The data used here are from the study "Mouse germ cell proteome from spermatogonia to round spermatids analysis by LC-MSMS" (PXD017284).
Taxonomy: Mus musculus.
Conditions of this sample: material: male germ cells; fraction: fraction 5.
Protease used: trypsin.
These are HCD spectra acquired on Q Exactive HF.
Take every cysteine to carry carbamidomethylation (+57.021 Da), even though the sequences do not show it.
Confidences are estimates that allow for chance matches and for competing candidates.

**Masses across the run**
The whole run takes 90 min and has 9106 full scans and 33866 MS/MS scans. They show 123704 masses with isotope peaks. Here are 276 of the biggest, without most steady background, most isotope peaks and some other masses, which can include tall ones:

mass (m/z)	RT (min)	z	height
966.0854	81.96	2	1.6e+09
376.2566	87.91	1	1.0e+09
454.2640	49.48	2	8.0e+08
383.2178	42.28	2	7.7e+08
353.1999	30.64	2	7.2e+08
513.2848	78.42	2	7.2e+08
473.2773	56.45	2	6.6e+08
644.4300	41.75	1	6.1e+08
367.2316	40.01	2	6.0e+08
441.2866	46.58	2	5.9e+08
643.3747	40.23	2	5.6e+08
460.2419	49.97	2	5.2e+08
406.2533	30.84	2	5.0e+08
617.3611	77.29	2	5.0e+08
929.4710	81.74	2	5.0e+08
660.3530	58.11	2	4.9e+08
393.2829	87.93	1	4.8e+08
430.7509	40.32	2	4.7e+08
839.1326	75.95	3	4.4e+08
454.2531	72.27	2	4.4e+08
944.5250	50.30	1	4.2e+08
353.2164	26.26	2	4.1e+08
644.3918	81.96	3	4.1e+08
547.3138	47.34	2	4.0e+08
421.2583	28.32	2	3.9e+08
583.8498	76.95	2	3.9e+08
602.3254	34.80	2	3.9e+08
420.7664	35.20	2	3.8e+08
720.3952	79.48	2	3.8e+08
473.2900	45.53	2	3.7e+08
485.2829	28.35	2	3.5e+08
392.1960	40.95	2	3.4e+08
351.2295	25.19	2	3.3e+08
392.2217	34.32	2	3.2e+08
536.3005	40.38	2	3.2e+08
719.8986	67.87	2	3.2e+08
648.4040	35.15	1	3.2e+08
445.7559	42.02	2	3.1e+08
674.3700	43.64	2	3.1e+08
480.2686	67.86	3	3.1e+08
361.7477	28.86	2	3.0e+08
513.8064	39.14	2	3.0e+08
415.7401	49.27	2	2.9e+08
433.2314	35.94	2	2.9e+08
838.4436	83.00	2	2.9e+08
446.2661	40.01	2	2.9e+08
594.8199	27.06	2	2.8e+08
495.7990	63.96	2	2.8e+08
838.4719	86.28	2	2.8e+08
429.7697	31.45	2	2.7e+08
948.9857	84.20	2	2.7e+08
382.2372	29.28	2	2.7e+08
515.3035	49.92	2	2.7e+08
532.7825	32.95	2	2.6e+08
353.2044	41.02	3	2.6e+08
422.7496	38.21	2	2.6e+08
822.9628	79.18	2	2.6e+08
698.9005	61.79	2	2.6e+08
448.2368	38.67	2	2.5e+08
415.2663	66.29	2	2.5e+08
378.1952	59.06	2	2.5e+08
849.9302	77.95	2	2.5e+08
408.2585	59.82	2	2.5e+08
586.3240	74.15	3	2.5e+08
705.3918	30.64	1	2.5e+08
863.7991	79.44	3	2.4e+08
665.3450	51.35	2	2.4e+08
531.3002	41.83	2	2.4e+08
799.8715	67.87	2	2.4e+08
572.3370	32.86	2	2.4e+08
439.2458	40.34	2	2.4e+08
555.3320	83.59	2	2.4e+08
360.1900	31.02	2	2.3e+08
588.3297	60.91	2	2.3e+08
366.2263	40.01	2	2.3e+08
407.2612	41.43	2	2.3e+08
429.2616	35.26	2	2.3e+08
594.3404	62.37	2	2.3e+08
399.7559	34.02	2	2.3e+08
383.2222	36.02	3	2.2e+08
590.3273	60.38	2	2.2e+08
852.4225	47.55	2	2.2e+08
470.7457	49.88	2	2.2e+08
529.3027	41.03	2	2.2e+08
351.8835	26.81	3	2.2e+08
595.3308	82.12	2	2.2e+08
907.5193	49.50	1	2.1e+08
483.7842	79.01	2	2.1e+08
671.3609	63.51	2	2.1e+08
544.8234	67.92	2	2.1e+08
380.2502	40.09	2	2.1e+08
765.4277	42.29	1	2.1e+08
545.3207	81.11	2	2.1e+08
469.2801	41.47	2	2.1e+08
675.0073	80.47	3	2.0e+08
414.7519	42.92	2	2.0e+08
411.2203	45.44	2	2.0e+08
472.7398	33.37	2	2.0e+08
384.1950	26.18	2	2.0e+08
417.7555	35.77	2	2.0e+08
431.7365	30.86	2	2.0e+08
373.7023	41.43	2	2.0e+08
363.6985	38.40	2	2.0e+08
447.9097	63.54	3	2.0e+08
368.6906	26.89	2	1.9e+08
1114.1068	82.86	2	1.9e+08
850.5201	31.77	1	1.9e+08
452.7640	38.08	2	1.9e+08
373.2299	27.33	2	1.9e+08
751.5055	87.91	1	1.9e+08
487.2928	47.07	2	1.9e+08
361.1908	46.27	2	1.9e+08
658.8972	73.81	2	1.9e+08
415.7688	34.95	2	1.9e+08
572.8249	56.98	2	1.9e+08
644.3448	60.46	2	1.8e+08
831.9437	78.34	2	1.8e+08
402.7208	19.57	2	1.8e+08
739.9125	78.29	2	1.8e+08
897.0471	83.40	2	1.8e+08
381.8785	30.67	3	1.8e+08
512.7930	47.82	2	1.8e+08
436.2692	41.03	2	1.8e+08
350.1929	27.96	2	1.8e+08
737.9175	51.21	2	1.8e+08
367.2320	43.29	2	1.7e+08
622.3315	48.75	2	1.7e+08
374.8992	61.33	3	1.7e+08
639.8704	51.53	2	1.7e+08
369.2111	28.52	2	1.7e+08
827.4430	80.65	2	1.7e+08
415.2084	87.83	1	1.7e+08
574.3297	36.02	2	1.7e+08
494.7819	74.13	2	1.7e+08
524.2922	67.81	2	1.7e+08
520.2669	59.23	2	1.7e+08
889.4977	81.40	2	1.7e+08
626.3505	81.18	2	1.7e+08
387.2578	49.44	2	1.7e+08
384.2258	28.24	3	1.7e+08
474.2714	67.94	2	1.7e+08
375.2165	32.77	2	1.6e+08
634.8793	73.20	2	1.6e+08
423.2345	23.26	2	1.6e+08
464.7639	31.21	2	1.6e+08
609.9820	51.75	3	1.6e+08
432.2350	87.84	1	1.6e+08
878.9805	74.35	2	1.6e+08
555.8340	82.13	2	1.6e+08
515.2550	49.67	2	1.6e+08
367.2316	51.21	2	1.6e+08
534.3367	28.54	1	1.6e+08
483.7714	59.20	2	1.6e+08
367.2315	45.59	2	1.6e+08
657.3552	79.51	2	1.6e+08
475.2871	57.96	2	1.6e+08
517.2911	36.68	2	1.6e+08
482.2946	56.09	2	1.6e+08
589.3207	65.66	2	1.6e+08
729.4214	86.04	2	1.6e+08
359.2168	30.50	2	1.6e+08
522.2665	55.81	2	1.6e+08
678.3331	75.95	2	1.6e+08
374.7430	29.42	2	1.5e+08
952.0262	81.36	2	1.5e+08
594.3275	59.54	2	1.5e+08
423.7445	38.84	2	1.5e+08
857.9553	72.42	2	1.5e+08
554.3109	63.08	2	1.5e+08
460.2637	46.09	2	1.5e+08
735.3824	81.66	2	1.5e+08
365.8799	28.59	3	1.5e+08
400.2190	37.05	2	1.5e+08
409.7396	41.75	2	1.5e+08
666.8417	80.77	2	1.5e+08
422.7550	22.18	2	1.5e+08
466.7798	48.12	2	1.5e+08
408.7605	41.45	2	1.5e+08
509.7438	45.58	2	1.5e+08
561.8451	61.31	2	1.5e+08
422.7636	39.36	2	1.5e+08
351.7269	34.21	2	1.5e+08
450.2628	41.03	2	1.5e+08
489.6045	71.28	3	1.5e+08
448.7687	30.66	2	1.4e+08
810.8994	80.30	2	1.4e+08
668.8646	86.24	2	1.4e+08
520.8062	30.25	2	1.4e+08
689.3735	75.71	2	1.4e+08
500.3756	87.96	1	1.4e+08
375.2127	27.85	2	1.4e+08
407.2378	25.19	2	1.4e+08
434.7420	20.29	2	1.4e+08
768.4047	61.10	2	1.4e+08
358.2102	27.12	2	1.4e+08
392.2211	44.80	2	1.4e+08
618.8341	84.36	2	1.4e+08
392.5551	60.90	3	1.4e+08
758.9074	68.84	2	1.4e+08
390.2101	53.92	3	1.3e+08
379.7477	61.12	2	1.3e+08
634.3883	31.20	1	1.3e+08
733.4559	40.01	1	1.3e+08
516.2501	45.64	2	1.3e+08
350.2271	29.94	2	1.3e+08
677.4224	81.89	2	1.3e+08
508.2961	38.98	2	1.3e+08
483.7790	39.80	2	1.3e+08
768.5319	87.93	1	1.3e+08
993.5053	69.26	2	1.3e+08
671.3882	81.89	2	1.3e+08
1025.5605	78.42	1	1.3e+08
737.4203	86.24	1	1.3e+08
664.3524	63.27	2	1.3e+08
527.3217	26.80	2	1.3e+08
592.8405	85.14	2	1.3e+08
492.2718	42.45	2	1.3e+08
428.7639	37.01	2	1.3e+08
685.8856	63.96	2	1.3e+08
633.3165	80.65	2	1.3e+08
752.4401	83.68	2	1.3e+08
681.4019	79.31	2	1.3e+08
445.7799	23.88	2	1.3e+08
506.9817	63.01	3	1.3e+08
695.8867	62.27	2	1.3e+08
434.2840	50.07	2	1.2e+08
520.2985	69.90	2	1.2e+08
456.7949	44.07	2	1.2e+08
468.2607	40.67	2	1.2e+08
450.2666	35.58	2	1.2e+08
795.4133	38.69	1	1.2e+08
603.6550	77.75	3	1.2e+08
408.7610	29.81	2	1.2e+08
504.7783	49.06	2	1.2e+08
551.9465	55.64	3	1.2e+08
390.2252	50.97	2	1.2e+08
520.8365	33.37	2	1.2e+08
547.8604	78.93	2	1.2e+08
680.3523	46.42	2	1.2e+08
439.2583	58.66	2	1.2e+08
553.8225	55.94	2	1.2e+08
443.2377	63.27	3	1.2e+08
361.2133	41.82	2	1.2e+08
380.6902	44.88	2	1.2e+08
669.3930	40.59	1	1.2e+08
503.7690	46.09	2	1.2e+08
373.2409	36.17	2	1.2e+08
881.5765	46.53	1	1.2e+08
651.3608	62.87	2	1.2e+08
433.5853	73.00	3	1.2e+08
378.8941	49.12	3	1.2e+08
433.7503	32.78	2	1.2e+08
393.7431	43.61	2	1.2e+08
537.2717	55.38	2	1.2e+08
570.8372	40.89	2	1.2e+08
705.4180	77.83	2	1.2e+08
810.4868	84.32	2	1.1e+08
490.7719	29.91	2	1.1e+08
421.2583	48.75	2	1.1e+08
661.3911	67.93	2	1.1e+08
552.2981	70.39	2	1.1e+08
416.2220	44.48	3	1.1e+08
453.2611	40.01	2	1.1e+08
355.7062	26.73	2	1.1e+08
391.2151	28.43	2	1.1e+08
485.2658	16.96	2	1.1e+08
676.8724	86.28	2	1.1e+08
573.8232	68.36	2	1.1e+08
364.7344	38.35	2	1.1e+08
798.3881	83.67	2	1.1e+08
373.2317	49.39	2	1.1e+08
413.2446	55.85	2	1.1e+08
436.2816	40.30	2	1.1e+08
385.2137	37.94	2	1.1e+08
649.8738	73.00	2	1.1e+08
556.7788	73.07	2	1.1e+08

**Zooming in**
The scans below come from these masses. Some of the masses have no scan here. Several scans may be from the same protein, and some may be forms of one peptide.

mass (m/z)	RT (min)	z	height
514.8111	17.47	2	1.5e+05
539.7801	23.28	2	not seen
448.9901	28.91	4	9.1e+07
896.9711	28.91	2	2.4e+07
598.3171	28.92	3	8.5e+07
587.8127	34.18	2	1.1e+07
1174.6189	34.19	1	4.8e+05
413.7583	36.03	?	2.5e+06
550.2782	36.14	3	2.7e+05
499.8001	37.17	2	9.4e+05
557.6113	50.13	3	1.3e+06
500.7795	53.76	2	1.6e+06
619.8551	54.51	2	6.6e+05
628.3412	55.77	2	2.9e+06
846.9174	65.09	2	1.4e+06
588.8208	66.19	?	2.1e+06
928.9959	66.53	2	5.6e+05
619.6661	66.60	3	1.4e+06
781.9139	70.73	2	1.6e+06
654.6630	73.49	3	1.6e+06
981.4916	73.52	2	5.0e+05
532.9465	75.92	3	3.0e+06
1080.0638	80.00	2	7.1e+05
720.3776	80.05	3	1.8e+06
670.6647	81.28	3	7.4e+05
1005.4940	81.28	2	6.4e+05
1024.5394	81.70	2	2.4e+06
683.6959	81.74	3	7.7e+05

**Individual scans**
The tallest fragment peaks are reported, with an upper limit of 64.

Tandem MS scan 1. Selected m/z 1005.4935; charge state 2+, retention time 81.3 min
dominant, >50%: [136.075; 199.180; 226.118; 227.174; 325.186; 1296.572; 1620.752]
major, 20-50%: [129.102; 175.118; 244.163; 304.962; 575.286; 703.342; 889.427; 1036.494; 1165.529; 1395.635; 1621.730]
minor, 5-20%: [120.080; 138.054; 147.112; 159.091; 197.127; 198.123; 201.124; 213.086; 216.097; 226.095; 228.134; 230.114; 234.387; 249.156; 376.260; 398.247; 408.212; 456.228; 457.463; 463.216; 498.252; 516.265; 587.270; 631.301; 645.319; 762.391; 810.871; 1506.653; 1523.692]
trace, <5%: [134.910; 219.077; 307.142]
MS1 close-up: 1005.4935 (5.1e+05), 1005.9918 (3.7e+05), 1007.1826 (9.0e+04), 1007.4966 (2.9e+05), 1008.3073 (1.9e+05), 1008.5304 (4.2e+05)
Labelled peaks: y1 +R 175.12; y5 575.29; y6 +Q 703.34; y7 +W 889.43; y8 +F 1036.49; y9 +E 1165.53; y10 +M 1296.57; y11 +V 1395.64; y12 +Q 1523.69; y13 +P 1620.75; y13²⁺ 810.87; b2 +IL 227.17; y12-NH3 1506.65; a2 199.18; int. PQ-CO 198.12; int. TN 216.10; int. PQ 226.12; int. QV 228.13; int. QT 230.11; int. PQV 325.19; int. PQVM 456.23; imm F 120.08; imm Y 136.08; imm W 159.09
Best match: ILYPQVMEFWQGQTNR
Chance of being right: 0.99

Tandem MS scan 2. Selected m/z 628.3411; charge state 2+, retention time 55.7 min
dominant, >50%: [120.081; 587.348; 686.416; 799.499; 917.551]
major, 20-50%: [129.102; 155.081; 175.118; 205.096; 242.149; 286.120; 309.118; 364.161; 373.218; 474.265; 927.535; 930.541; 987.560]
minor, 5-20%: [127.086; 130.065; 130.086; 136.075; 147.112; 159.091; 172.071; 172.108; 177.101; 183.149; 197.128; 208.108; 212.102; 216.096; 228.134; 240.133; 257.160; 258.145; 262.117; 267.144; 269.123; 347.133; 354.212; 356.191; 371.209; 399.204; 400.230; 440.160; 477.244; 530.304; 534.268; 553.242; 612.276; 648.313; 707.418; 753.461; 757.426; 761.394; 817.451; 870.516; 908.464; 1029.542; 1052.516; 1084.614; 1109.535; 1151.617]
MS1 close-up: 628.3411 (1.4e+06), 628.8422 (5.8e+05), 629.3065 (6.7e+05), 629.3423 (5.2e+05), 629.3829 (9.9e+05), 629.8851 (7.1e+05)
Labelled peaks: y1 +R 175.12; y3 +PT 373.22; y4 +T 474.27; y5 +L 587.35; y6 +V 686.42; y7 +L 799.50; y8 +M 930.54; y9 +G 987.56; y10 +P 1084.61; b2 +NG 172.07; b3 +P 269.12; y3-NH3 356.19; b4-NH3 309.12; b5-NH3 440.16; b6-NH3 553.24; int. GPG 212.10; int. PGM 286.12; int. PGML 399.20
Best match: NGPGMLVLTPTR
Chance of being right: 0.99
Looks chimeric with: FGGSFLNCVQK (2+, m/z 628.80): y1 147.11; b2 205.10; b3 262.12; y4 534.27; y5 648.31; y6 761.39; y7 908.46; y9 1052.52; y10 1109.54

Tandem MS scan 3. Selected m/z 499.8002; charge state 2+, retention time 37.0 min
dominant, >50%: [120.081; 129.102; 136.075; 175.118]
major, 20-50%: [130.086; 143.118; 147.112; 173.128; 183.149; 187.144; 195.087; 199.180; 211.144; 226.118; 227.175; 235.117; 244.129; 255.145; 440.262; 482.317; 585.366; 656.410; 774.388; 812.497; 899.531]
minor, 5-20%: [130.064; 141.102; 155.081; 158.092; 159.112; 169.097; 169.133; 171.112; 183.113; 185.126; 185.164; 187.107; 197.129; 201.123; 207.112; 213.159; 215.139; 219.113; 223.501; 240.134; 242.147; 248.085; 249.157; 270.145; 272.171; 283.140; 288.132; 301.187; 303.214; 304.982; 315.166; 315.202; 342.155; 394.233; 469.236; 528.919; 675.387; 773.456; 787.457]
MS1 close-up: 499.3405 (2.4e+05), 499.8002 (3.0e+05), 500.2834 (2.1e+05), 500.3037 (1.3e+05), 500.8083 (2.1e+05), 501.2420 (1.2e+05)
Labelled peaks: y1 +R 175.12; y5 585.37; y6 +A 656.41; y8 +GV 812.50; y9 +S 899.53; b2 +VS 187.11; b3 +G 244.13; y1-NH3 158.09; b2-H2O 169.10; b3-H2O 226.12; a2 159.11; int. APT 270.15; int. SGVA 315.17
Best match: VSGVAPTLVR
Chance of being right: 0.99

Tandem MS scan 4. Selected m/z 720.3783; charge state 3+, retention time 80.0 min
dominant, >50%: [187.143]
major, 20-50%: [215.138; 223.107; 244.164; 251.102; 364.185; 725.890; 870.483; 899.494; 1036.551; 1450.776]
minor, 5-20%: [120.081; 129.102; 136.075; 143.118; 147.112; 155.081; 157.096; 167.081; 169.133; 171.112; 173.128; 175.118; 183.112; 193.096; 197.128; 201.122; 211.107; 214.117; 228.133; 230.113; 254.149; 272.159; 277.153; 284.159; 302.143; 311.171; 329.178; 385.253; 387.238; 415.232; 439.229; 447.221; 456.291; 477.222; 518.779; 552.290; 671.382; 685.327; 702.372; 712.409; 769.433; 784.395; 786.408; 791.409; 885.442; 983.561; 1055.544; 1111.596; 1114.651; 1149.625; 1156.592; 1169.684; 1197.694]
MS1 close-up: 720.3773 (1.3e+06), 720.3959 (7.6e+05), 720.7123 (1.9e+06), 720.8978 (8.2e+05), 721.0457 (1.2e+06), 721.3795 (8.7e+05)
Labelled peaks: y1 +R 175.12; y4 +PLA 456.29; y6 +SQ 671.38; y7 +D 786.41; y8 +L 899.49; y9 +H 1036.55; y9²⁺ 518.78; y10 +I 1149.63; y13 +PGF 1450.78; y13²⁺ 725.89; y14²⁺ +M 791.41; b2 +TL 215.14; b2-H2O 197.13; b3-H2O 284.16; b4-H2O 447.22; a2 187.14; int. PG 155.08; int. LS-CO 173.13; int. LS-H2O 183.11; int. LS 201.12; int. SY-CO 223.11; int. SY 251.10; int. YL 277.15; int. LSY 364.19; int. PGFI 415.23; int. PGFIH 552.29; imm F 120.08; imm Y 136.08
Best match: TLSYLMPGFIHLDSQPLAR
Chance of being right: 0.99
Looks chimeric with: VALTGLTVAEYFR (2+, m/z 720.40): b2 171.11; y5 685.33; y6 784.40; y7 885.44; y9 1055.54; y10 1156.59

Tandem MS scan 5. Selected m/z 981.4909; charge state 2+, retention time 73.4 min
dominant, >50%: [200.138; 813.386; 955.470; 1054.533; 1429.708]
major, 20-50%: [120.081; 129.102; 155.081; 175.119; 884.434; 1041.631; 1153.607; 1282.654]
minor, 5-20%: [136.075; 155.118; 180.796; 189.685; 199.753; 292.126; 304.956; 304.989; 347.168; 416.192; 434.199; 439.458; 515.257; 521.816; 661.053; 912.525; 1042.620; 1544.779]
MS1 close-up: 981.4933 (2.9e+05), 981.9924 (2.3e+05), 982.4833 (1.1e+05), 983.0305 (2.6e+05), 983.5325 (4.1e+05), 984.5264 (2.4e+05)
Labelled peaks: y1 +R 175.12; y7 813.39; y8 +A 884.43; y9 +A 955.47; y10 +V 1054.53; y11 +V 1153.61; y12 +E 1282.65; y13 +F 1429.71; b3 +AFQ 347.17; b4 +S 434.20; b4-H2O 416.19; b5-H2O 515.26; int. PG 155.08; imm F 120.08; imm Y 136.08
Best match: AFQSVFEVVAAPGSPYHR
Chance of being right: 0.99

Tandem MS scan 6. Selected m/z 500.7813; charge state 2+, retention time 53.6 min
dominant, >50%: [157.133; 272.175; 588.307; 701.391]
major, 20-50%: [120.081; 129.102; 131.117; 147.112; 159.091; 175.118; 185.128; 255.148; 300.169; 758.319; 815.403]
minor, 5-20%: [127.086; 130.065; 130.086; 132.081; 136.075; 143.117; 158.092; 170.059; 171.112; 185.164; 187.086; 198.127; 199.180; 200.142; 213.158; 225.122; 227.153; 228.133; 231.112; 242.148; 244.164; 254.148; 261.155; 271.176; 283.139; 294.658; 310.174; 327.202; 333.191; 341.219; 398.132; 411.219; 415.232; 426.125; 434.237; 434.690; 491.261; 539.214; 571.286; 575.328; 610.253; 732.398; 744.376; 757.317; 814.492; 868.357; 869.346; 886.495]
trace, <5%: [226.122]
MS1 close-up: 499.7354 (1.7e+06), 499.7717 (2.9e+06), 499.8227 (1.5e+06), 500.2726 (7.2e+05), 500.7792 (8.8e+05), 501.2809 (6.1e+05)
Labelled peaks: y1 +R 175.12; y6 588.31; y6²⁺ 294.66; y7 +L 701.39; b2 +WI 300.17; y1-NH3 158.09; y6-NH3 571.29; a2 272.18; imm W 159.09
Best match: WILPSSAAR
Chance of being right: 0.99

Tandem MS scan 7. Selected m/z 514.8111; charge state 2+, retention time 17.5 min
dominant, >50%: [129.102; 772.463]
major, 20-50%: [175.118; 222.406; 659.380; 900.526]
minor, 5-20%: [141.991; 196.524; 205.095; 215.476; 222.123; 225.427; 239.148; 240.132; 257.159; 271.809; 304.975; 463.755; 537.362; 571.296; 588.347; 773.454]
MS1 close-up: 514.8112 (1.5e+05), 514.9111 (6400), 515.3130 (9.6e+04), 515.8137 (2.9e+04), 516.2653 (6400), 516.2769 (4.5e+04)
Labelled peaks: y1 +R 175.12; y6 772.46; y7 +Q 900.53; b2 +KQ 257.16; b2-H2O 239.15; b2-NH3 240.13
Best match: KQVQKLER
Chance of being right: 0.90

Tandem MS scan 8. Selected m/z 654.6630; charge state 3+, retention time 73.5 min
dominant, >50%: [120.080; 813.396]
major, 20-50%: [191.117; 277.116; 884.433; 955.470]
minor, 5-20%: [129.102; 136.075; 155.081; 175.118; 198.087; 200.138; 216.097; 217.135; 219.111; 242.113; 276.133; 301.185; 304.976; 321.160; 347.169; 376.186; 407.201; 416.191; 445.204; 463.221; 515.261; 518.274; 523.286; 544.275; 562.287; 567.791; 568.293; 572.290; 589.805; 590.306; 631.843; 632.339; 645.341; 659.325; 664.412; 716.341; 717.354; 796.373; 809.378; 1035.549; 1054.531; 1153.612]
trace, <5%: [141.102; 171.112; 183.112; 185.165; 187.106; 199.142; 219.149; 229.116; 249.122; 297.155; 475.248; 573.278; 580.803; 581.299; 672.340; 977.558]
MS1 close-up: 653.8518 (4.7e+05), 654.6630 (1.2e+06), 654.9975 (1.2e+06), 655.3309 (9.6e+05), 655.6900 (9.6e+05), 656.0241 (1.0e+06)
Same neutral mass as scan 5, at another charge and at about the same time. The peaks in common include scan 5's b3, y1, y7, y8, y9, y10 and y11.
Labelled peaks: y1 +R 175.12; y4 +PYH 572.29; y5 +S 659.33; y6 +G 716.34; y7 +P 813.40; y7²⁺ 407.20; y8 +A 884.43; y9 +A 955.47; y10 +V 1054.53; y11 +V 1153.61; b2 +AF 219.11; b3 +Q 347.17; b7 809.38; y5-H2O²⁺ 321.16; y7-NH3 796.37; b4-H2O 416.19; b5-H2O 515.26; a2 191.12; int. PG 155.08; int. VA 171.11; int. SV 187.11; int. QS-H2O 198.09; int. VV 199.14; int. QS 216.10; int. EV 229.12; int. PGS 242.11; int. FE-CO 249.12; int. FQ 276.13; int. FE 277.12; int. AAPG 297.16; int. VFE 376.19; imm F 120.08; imm Y 136.08
Best match: AFQSVFEVVAAPGSPYHR
Chance of being right: 0.99

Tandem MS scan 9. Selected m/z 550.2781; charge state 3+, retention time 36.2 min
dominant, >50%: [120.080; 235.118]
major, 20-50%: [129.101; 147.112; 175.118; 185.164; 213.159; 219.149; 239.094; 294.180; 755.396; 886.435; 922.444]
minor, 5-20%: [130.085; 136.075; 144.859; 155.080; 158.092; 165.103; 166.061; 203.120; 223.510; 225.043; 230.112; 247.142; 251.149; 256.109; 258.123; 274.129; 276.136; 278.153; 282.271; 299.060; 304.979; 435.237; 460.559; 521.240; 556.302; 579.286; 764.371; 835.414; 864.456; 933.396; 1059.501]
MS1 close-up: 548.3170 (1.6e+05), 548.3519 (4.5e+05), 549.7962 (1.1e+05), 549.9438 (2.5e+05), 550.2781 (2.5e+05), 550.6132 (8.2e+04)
Labelled peaks: y1 +R 175.12; y3²⁺ +MV 203.12; y5 +SS 579.29; y7 +GQ 764.37; y8 +A 835.41; y9 +S 922.44; y10 +H 1059.50; b2 +VF 247.14; y1-NH3 158.09; y10-H2O²⁺ 521.24; a2 219.15; imm F 120.08
Best match: VFQTLHSAGQSSMVR with an M+1 precursor
Chance of being right: 0.99

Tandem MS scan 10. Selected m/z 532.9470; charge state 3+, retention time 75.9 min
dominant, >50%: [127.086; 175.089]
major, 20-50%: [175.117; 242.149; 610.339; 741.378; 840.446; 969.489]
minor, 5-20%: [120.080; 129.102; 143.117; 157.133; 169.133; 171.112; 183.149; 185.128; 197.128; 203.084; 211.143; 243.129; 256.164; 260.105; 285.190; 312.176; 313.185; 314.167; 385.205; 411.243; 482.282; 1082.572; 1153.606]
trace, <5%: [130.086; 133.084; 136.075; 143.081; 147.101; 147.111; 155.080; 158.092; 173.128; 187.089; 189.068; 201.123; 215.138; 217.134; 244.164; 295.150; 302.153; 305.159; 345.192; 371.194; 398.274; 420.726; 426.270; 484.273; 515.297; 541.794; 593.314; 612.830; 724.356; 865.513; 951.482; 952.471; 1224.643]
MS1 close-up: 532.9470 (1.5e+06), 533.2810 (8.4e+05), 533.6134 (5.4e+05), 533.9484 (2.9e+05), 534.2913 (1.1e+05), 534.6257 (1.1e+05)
Labelled peaks: y1 +R 175.12; y2 +H 312.18; y3 +V 411.24; y4 +A 482.28; y5 +Q 610.34; y6 +M 741.38; y6²⁺ 371.19; y7 +V 840.45; y7²⁺ 420.73; y8 +E 969.49; y9 +L 1082.57; y9²⁺ 541.79; y10 +A 1153.61; y11 +A 1224.64; y11²⁺ 612.83; b2 +AM 203.08; b3 +G 260.11; y1-NH3 158.09; y2-NH3 295.15; y5-NH3 593.31; y6-NH3 724.36; y8-H2O 951.48; y8-NH3 952.47; a2 175.09; int. AA 143.08; int. GL-CO 143.12; int. LA-CO 157.13; int. GL 171.11; int. LA 185.13; int. MG 189.07; int. GLA 242.15; int. LAA 256.16; int. MGL 302.15; int. GLAA 313.19; int. ALE 314.17; int. AALE 385.21
Best match: AMGLAALEVMQAVHR
Chance of being right: 0.99

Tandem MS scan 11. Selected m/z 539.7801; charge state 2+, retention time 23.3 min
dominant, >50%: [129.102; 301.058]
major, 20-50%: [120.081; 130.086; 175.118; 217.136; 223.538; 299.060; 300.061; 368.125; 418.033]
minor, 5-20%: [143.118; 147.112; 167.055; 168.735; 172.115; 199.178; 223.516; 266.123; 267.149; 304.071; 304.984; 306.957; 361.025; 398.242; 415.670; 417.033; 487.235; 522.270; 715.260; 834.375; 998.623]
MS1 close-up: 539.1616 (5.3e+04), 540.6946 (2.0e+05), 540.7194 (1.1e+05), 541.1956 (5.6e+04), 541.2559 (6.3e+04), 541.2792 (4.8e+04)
Labelled peaks: no ion series assigned
Best match: unassigned

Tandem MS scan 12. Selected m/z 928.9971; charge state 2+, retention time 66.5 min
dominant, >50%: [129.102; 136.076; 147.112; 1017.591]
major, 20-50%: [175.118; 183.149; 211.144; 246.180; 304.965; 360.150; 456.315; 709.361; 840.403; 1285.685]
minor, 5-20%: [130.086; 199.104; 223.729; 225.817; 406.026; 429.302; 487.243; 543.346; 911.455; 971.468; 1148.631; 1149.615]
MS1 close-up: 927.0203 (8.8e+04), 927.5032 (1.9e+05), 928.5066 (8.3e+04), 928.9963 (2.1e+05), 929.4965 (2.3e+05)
Labelled peaks: y1 +K 147.11; y2 +V 246.18; y4 +PI 456.32; y5 +S 543.35; y9 1017.59; y10 +M 1148.63; y11 +H 1285.69; b4 360.15; b7 +VLH 709.36; b8 +M 840.40; y1-H2O 129.10; y1-NH3 130.09; int. PL-CO 183.15; int. PL 211.14; imm Y 136.08
Best match: SSQGVLHMPLYTSPIVK
Chance of being right: 0.99

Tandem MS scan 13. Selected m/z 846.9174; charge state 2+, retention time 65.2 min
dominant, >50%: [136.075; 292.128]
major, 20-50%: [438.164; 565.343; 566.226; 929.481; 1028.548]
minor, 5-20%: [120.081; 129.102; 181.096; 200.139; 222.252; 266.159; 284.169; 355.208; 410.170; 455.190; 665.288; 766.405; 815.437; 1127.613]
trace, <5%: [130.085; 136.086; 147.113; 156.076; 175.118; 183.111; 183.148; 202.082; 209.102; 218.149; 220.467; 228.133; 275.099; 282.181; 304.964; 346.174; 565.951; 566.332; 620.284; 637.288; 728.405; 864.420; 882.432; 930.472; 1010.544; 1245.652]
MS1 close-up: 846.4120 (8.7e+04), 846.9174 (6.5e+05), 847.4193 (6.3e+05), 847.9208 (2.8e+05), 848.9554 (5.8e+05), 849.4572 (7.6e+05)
Labelled peaks: y1 +K 147.11; y2 +H 284.17; y3 +A 355.21; y5 +PL 565.34; y6 +Y 728.41; y7 +S 815.44; y8 +N 929.48; y9 +V 1028.55; y10 +V 1127.61; b2 +(pyro)-QY 275.10; b3 +Y 438.16; b4 +Q 566.23; b5 +V 665.29; y1-H2O 129.10; y1-NH3 130.09; y2-H2O 266.16; y9-H2O 1010.54; a3 410.17; int. QV-CO 200.14; int. NS 202.08; int. AH 209.10; int. QV 228.13; int. PLA 282.18; int. YQ 292.13; int. YYQ 455.19; imm Y 136.08
Best match: (pyro)-QYYQVVNSYPLAHK
Chance of being right: 0.99

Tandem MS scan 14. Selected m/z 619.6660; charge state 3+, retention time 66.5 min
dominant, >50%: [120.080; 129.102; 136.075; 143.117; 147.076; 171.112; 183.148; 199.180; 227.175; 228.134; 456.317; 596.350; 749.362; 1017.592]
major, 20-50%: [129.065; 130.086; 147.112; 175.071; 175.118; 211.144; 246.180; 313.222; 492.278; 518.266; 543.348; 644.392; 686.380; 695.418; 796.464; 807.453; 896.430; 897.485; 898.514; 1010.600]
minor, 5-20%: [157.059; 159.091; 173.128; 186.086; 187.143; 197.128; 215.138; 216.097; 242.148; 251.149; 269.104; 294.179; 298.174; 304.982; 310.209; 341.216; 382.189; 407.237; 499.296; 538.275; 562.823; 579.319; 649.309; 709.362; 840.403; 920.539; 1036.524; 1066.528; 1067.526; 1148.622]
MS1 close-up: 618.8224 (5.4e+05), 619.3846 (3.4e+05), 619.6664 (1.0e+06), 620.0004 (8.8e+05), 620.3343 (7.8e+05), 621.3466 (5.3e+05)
The same neutral mass as scan 12, at another charge and at about the same time. The peaks in common include scan 12's b7, b8, y1, y2, y4, y5, y9 and y10.
Labelled peaks: y1 +K 147.11; y2 +V 246.18; y4 +PI 456.32; y5 +S 543.35; y6 +T 644.39; y7 +Y 807.45; y8 +L 920.54; y9 +P 1017.59; y10 +M 1148.62; b2 +SS 175.07; b7 709.36; b8 +M 840.40; y1-H2O 129.10; y1-NH3 130.09; b2-H2O 157.06; b12-NH3²⁺ 649.31; a2 147.08; int. SPI 298.17; int. PIV 310.21; int. LHM 382.19; int. GVLH 407.24; imm Y 136.08
Best match: SSQGVLHMPLYTSPIVK
Chance of being right: 0.99

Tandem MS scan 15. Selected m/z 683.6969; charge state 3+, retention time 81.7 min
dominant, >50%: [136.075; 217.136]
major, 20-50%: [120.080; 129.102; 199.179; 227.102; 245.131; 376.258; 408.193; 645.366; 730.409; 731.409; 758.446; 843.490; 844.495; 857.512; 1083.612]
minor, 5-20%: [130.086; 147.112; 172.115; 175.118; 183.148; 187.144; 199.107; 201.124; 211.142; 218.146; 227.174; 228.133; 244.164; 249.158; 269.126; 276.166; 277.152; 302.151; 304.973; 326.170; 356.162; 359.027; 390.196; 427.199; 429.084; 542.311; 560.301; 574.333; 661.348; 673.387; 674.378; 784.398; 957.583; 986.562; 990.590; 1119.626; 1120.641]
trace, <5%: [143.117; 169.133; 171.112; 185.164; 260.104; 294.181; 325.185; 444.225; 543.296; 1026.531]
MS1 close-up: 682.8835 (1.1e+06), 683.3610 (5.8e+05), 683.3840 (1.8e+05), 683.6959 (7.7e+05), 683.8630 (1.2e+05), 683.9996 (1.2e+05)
Labelled peaks: y1 +R 175.12; y2 +T 276.17; y5 +NAL 574.33; y6 +A 645.37; y7 +L 758.45; y8 +V 857.51; y9 +E 986.56; y10 +P 1083.61; y10²⁺ 542.31; b2 +QM 260.10; b4 +LA 444.23; b5 +V 543.30; b3-NH3 356.16; b4-NH3 427.20; b8-H2O 784.40; int. PEV 326.17; imm Y 136.08
Best match: QMLAVSATYPEVLANALTR with an M+1 precursor
Chance of being right: 0.99

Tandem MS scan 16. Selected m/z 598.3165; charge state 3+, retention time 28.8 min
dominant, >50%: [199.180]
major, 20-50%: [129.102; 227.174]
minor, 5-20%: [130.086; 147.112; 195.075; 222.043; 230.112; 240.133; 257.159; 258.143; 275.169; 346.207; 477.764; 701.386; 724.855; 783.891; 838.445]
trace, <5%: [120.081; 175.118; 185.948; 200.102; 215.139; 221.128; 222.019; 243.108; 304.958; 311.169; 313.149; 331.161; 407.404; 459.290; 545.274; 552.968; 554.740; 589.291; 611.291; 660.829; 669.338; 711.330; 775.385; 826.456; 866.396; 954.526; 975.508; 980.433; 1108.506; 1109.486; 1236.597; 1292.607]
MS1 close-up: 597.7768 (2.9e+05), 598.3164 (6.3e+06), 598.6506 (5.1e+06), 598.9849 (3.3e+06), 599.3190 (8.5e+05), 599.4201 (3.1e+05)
Labelled peaks: y1 +K 147.11; y2 +Q 275.17; y3 +A 346.21; y4 +L 459.29; y6 +NQ 701.39; y7 +H 838.45; y8 +H 975.51; y9²⁺ +N 545.27; y11²⁺ +TF 669.34; y13²⁺ +TQ 783.89; b2 +LI 227.17; y1-H2O 129.10; y1-NH3 130.09; y2-H2O 257.16; y2-NH3 258.14; y11-NH3²⁺ 660.83; y12-NH3²⁺ 724.86; y13-NH3²⁺ 775.39; a2 199.18; int. AQ 200.10; int. IT 215.14; int. TQ 230.11; int. NQ 243.11; int. TQT-H2O 313.15; int. TQT 331.16; imm F 120.08
Best match: LITQTFNHHNQLAQK
Chance of being right: 0.99

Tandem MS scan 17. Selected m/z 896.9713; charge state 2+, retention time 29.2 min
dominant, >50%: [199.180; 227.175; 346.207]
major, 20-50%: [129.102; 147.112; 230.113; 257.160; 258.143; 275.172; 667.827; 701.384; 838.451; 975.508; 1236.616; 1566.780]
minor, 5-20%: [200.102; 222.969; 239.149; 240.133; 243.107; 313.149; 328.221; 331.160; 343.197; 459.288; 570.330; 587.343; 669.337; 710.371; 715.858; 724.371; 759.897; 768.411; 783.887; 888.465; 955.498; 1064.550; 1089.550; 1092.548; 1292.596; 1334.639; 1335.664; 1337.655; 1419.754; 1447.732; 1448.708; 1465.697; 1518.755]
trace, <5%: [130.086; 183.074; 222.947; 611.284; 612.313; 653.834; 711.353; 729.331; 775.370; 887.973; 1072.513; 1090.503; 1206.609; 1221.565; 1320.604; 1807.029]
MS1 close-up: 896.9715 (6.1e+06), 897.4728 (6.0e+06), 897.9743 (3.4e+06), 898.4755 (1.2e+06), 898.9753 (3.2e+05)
Same neutral mass as scan 16, at another charge and at about the same time. Recurring here: scan 16's y2, y3, y4, y6, y7, y8, y11²⁺ and y13²⁺.
Labelled peaks: y1 +K 147.11; y2 +Q 275.17; y3 +A 346.21; y4 +L 459.29; y5 +Q 587.34; y6 +N 701.38; y7 +H 838.45; y8 +H 975.51; y9 +N 1089.55; y10 +F 1236.62; y11 +T 1337.66; y11²⁺ 669.34; y12 +Q 1465.70; y13 +T 1566.78; y13²⁺ 783.89; b2 +LI 227.18; b3 +T 328.22; b8 955.50; b9 +H 1092.55; b10 +N 1206.61; b11 +Q 1334.64; b11²⁺ 667.83; b12 +L 1447.73; b12²⁺ 724.37; b13 +A 1518.76; b13²⁺ 759.90; y1-H2O 129.10; y1-NH3 130.09; y2-H2O 257.16; y2-NH3 258.14; y5-NH3 570.33; y9-NH3 1072.51; y12-NH3 1448.71; y13-NH3²⁺ 775.37; b12-NH3²⁺ 715.86; a2 199.18; parent-H2O²⁺ 887.97; parent-NH3²⁺ 888.47; int. AQ 200.10; int. TQ 230.11; int. NQ 243.11; int. TQT-H2O 313.15; int. TQT 331.16; int. ITQ 343.20
Best match: LITQTFNHHNQLAQK
Chance of being right: 0.99

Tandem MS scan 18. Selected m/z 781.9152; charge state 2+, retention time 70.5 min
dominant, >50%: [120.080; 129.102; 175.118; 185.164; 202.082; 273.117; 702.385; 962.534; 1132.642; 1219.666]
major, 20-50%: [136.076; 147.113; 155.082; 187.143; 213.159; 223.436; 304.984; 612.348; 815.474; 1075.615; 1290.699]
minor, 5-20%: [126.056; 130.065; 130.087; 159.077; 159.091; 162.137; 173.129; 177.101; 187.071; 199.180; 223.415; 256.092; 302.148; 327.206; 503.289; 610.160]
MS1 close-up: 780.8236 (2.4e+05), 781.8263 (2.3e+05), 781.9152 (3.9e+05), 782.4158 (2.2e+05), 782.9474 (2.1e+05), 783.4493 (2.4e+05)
Labelled peaks: y1 +R 175.12; y4 +IQS 503.29; y6 +QA 702.39; y7 +I 815.47; y8 +F 962.53; y9 +L 1075.62; y10 +G 1132.64; y11 +S 1219.67; y12 +A 1290.70; b2 +NS 202.08; b3 +A 273.12; b3-NH3 256.09; int. SA 159.08; imm F 120.08
Best match: NSAASGLFIQAIQSR
Chance of being right: 0.99

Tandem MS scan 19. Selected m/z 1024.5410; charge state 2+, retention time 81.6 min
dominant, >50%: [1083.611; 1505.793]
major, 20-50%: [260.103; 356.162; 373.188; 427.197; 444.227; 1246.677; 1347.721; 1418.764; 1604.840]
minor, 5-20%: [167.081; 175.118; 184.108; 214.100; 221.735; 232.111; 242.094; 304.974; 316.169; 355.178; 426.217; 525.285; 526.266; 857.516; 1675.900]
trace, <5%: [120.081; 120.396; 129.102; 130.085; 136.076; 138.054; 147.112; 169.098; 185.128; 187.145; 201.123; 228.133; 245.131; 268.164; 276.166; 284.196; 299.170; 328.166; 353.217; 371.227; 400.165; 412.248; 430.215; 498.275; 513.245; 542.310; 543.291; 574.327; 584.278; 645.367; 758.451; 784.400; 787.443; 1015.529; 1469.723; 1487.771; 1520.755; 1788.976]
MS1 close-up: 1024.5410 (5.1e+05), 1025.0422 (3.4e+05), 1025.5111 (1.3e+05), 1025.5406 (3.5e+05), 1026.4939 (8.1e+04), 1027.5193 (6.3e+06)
Labelled peaks: y1 +R 175.12; y2 +T 276.17; y5 +NAL 574.33; y6 +A 645.37; y7 +L 758.45; y8 +V 857.52; y10 +PE 1083.61; y10²⁺ 542.31; y11 +Y 1246.68; y12 +T 1347.72; y13 +A 1418.76; y14 +S 1505.79; y15 +V 1604.84; y16 +A 1675.90; y17 +L 1788.98; b2 +QM 260.10; b3 +L 373.19; b4 +A 444.23; b5 +V 543.29; y14-H2O 1487.77; b2-H2O 242.09; b3-H2O 355.18; b3-NH3 356.16; b4-H2O 426.22; b4-NH3 427.20; b5-H2O 525.29; b5-NH3 526.27; b8-H2O 784.40; a2 232.11; parent-H2O²⁺ 1015.53; int. LA 185.13; int. ML 245.13; int. LAV 284.20; int. LAN 299.17; int. MLA 316.17; int. LAVS 371.23; imm Y 136.08
Best match: QMLAVSATYPEVLANALTR
Chance of being right: 0.99

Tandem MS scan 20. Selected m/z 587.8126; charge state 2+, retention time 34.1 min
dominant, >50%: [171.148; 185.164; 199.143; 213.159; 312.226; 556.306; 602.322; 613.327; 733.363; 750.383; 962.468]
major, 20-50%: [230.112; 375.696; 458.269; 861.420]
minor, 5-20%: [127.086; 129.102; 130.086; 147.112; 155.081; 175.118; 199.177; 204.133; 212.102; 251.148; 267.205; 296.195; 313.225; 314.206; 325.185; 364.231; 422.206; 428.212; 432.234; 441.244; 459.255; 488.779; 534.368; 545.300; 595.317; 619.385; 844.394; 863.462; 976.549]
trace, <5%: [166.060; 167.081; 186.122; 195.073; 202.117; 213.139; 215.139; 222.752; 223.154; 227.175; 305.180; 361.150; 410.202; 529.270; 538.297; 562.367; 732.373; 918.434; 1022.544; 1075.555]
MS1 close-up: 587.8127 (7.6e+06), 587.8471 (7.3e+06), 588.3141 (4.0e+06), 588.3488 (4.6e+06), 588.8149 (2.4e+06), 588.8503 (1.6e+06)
Labelled peaks: y1 +R 175.12; y4 +PSV 458.27; y5 +S 545.30; y6 +G 602.32; y7 +M 733.36; y8 +Q 861.42; y9 +T 962.47; y10 +L 1075.56; b2 +VL 213.16; b3 +T 314.21; y4-NH3 441.24; y8-NH3 844.39; y8-H2O²⁺ 422.21; y10-H2O²⁺ 529.27; b3-H2O 296.20; a2 185.16; int. TQ-CO 202.12; int. TQ-H2O 212.10; int. LT 215.14; int. TQ 230.11; int. TQM 361.15
Best match: VLTQMGSPSVR
Chance of being right: 0.99

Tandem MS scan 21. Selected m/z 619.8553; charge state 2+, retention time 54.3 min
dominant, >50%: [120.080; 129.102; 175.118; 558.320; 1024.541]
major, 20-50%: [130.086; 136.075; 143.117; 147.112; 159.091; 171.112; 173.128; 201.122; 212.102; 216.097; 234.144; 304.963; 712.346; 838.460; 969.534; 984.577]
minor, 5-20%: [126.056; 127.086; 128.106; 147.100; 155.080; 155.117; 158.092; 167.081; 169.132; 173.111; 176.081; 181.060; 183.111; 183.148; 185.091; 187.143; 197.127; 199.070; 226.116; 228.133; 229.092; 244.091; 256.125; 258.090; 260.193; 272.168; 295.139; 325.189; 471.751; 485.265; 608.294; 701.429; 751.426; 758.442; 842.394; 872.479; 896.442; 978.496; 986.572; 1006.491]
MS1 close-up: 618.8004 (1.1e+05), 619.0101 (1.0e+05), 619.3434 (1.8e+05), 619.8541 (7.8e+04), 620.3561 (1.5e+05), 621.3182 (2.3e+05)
Labelled peaks: y1 +K 147.11; y2 +S 234.14; y5 +PNL 558.32; y7 +TV 758.44; y8 +N 872.48; y9 +P 969.53; y9²⁺ 485.27; b2 +GL 171.11; y1-H2O 129.10; y1-NH3 130.09; a2 143.12
Best match: GLVPNTVPNLSK
Chance of being right: 0.99

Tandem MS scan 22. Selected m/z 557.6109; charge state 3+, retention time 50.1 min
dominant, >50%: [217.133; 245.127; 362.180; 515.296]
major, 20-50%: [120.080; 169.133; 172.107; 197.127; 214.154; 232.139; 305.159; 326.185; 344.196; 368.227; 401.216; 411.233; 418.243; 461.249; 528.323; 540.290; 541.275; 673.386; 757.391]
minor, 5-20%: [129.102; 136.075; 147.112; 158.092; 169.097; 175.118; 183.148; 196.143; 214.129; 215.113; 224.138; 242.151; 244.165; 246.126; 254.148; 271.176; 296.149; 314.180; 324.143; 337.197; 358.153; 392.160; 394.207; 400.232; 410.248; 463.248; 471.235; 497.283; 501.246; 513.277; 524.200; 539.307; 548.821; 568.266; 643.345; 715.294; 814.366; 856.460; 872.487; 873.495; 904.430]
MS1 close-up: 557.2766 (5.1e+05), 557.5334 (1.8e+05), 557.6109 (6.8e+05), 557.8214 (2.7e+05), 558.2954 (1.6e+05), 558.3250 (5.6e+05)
Labelled peaks: no ion series assigned
Best match: none found

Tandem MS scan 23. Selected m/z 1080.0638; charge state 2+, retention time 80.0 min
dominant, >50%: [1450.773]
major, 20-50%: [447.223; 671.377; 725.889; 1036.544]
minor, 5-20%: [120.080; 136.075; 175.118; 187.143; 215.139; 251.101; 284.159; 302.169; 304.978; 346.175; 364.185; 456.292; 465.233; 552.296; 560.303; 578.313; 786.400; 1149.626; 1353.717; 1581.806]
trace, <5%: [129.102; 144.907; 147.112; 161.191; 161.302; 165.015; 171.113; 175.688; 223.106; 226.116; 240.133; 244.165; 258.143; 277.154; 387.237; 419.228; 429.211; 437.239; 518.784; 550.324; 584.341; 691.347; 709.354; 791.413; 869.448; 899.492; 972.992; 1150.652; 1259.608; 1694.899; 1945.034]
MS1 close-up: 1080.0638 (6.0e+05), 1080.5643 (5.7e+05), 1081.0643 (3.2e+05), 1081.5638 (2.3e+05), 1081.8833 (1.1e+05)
The same neutral mass as scan 4, in a different charge state and at about the same time. The peaks in common include scan 4's y7, y8, y9, y9²⁺, y10, y13, y13²⁺ and y14²⁺.
Labelled peaks: y1 +R 175.12; y4 +PLA 456.29; y5 +Q 584.34; y6 +S 671.38; y7 +D 786.40; y8 +L 899.49; y9 +H 1036.54; y9²⁺ 518.78; y10 +I 1149.63; y12 +GF 1353.72; y13 +P 1450.77; y13²⁺ 725.89; y14 +M 1581.81; y14²⁺ 791.41; y15 +L 1694.90; y17²⁺ +SY 972.99; b2 +TL 215.14; b3 +S 302.17; b4 +Y 465.23; b5 +L 578.31; b6 +M 709.35; b3-H2O 284.16; b4-H2O 447.22; b5-H2O 560.30; b6-H2O 691.35; a2 187.14; a4 437.24; a5 550.32; int. SY-CO 223.11; int. QP 226.12; int. SY 251.10; int. YL 277.15; int. LSY-H2O 346.18; int. LSY 364.19; imm F 120.08; imm Y 136.08
Best match: TLSYLMPGFIHLDSQPLAR
Chance of being right: 0.99

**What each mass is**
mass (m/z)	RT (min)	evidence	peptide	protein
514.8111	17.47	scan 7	KQVQKLER	Ddx20
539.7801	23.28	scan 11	not assigned	-
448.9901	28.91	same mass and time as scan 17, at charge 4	LITQTFNHHNQLAQK	Nudc
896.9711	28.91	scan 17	LITQTFNHHNQLAQK	Nudc
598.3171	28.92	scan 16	LITQTFNHHNQLAQK	Nudc
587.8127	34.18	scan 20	VLTQMGSPSVR	Smad2
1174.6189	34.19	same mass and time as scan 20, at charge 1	VLTQMGSPSVR	Smad2
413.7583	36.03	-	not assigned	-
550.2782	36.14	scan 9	VFQTLHSAGQSSMVR with an M+1 precursor	Htt
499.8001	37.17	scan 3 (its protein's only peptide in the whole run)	VSGVAPTLVR	Wt1 (rests on one peptide)
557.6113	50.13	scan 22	not assigned	-
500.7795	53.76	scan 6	WILPSSAAR	Htt
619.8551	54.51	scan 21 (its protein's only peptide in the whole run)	GLVPNTVPNLSK	Rexo1 (rests on one peptide)
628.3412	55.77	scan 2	NGPGMLVLTPTR	Ddx43
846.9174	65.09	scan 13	(pyro)-QYYQVVNSYPLAHK	Ddx20
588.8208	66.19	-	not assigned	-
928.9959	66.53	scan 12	SSQGVLHMPLYTSPIVK	Lipe
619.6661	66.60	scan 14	SSQGVLHMPLYTSPIVK	Lipe
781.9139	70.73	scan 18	NSAASGLFIQAIQSR	Htt
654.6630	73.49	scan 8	AFQSVFEVVAAPGSPYHR	Htt
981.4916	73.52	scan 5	AFQSVFEVVAAPGSPYHR	Htt
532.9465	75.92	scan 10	AMGLAALEVMQAVHR	Ttc13
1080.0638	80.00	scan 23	TLSYLMPGFIHLDSQPLAR	Ddx43
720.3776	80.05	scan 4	TLSYLMPGFIHLDSQPLAR	Ddx43
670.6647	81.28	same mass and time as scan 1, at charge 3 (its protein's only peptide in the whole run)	ILYPQVMEFWQGQTNR	Pnpo (rests on one peptide)
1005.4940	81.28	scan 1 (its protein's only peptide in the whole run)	ILYPQVMEFWQGQTNR	Pnpo (rests on one peptide)
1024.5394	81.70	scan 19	QMLAVSATYPEVLANALTR	Ddx20
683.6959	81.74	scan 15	QMLAVSATYPEVLANALTR with an M+1 precursor	Ddx20

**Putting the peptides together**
- Scans 2, 4 and 23: 2 peptides of RNA helicase (Ddx43, D3Z6P9). These scans cover residues 291-309 and 313-324 of its 646 residues.
- Scans 5, 6, 8, 9 and 18: 4 peptides of Huntingtin (Htt, P42859). These scans cover residues 1925-1939, 2659-2667, 2996-3010 and 3088-3105 of its 3119 residues.
- Scans 7, 13, 15 and 19: 3 peptides of Probable ATP-dependent RNA helicase DDX20 (Ddx20, Q9JJY4). These scans cover residues 239-257, 279-292 and 475-482 of its 825 residues.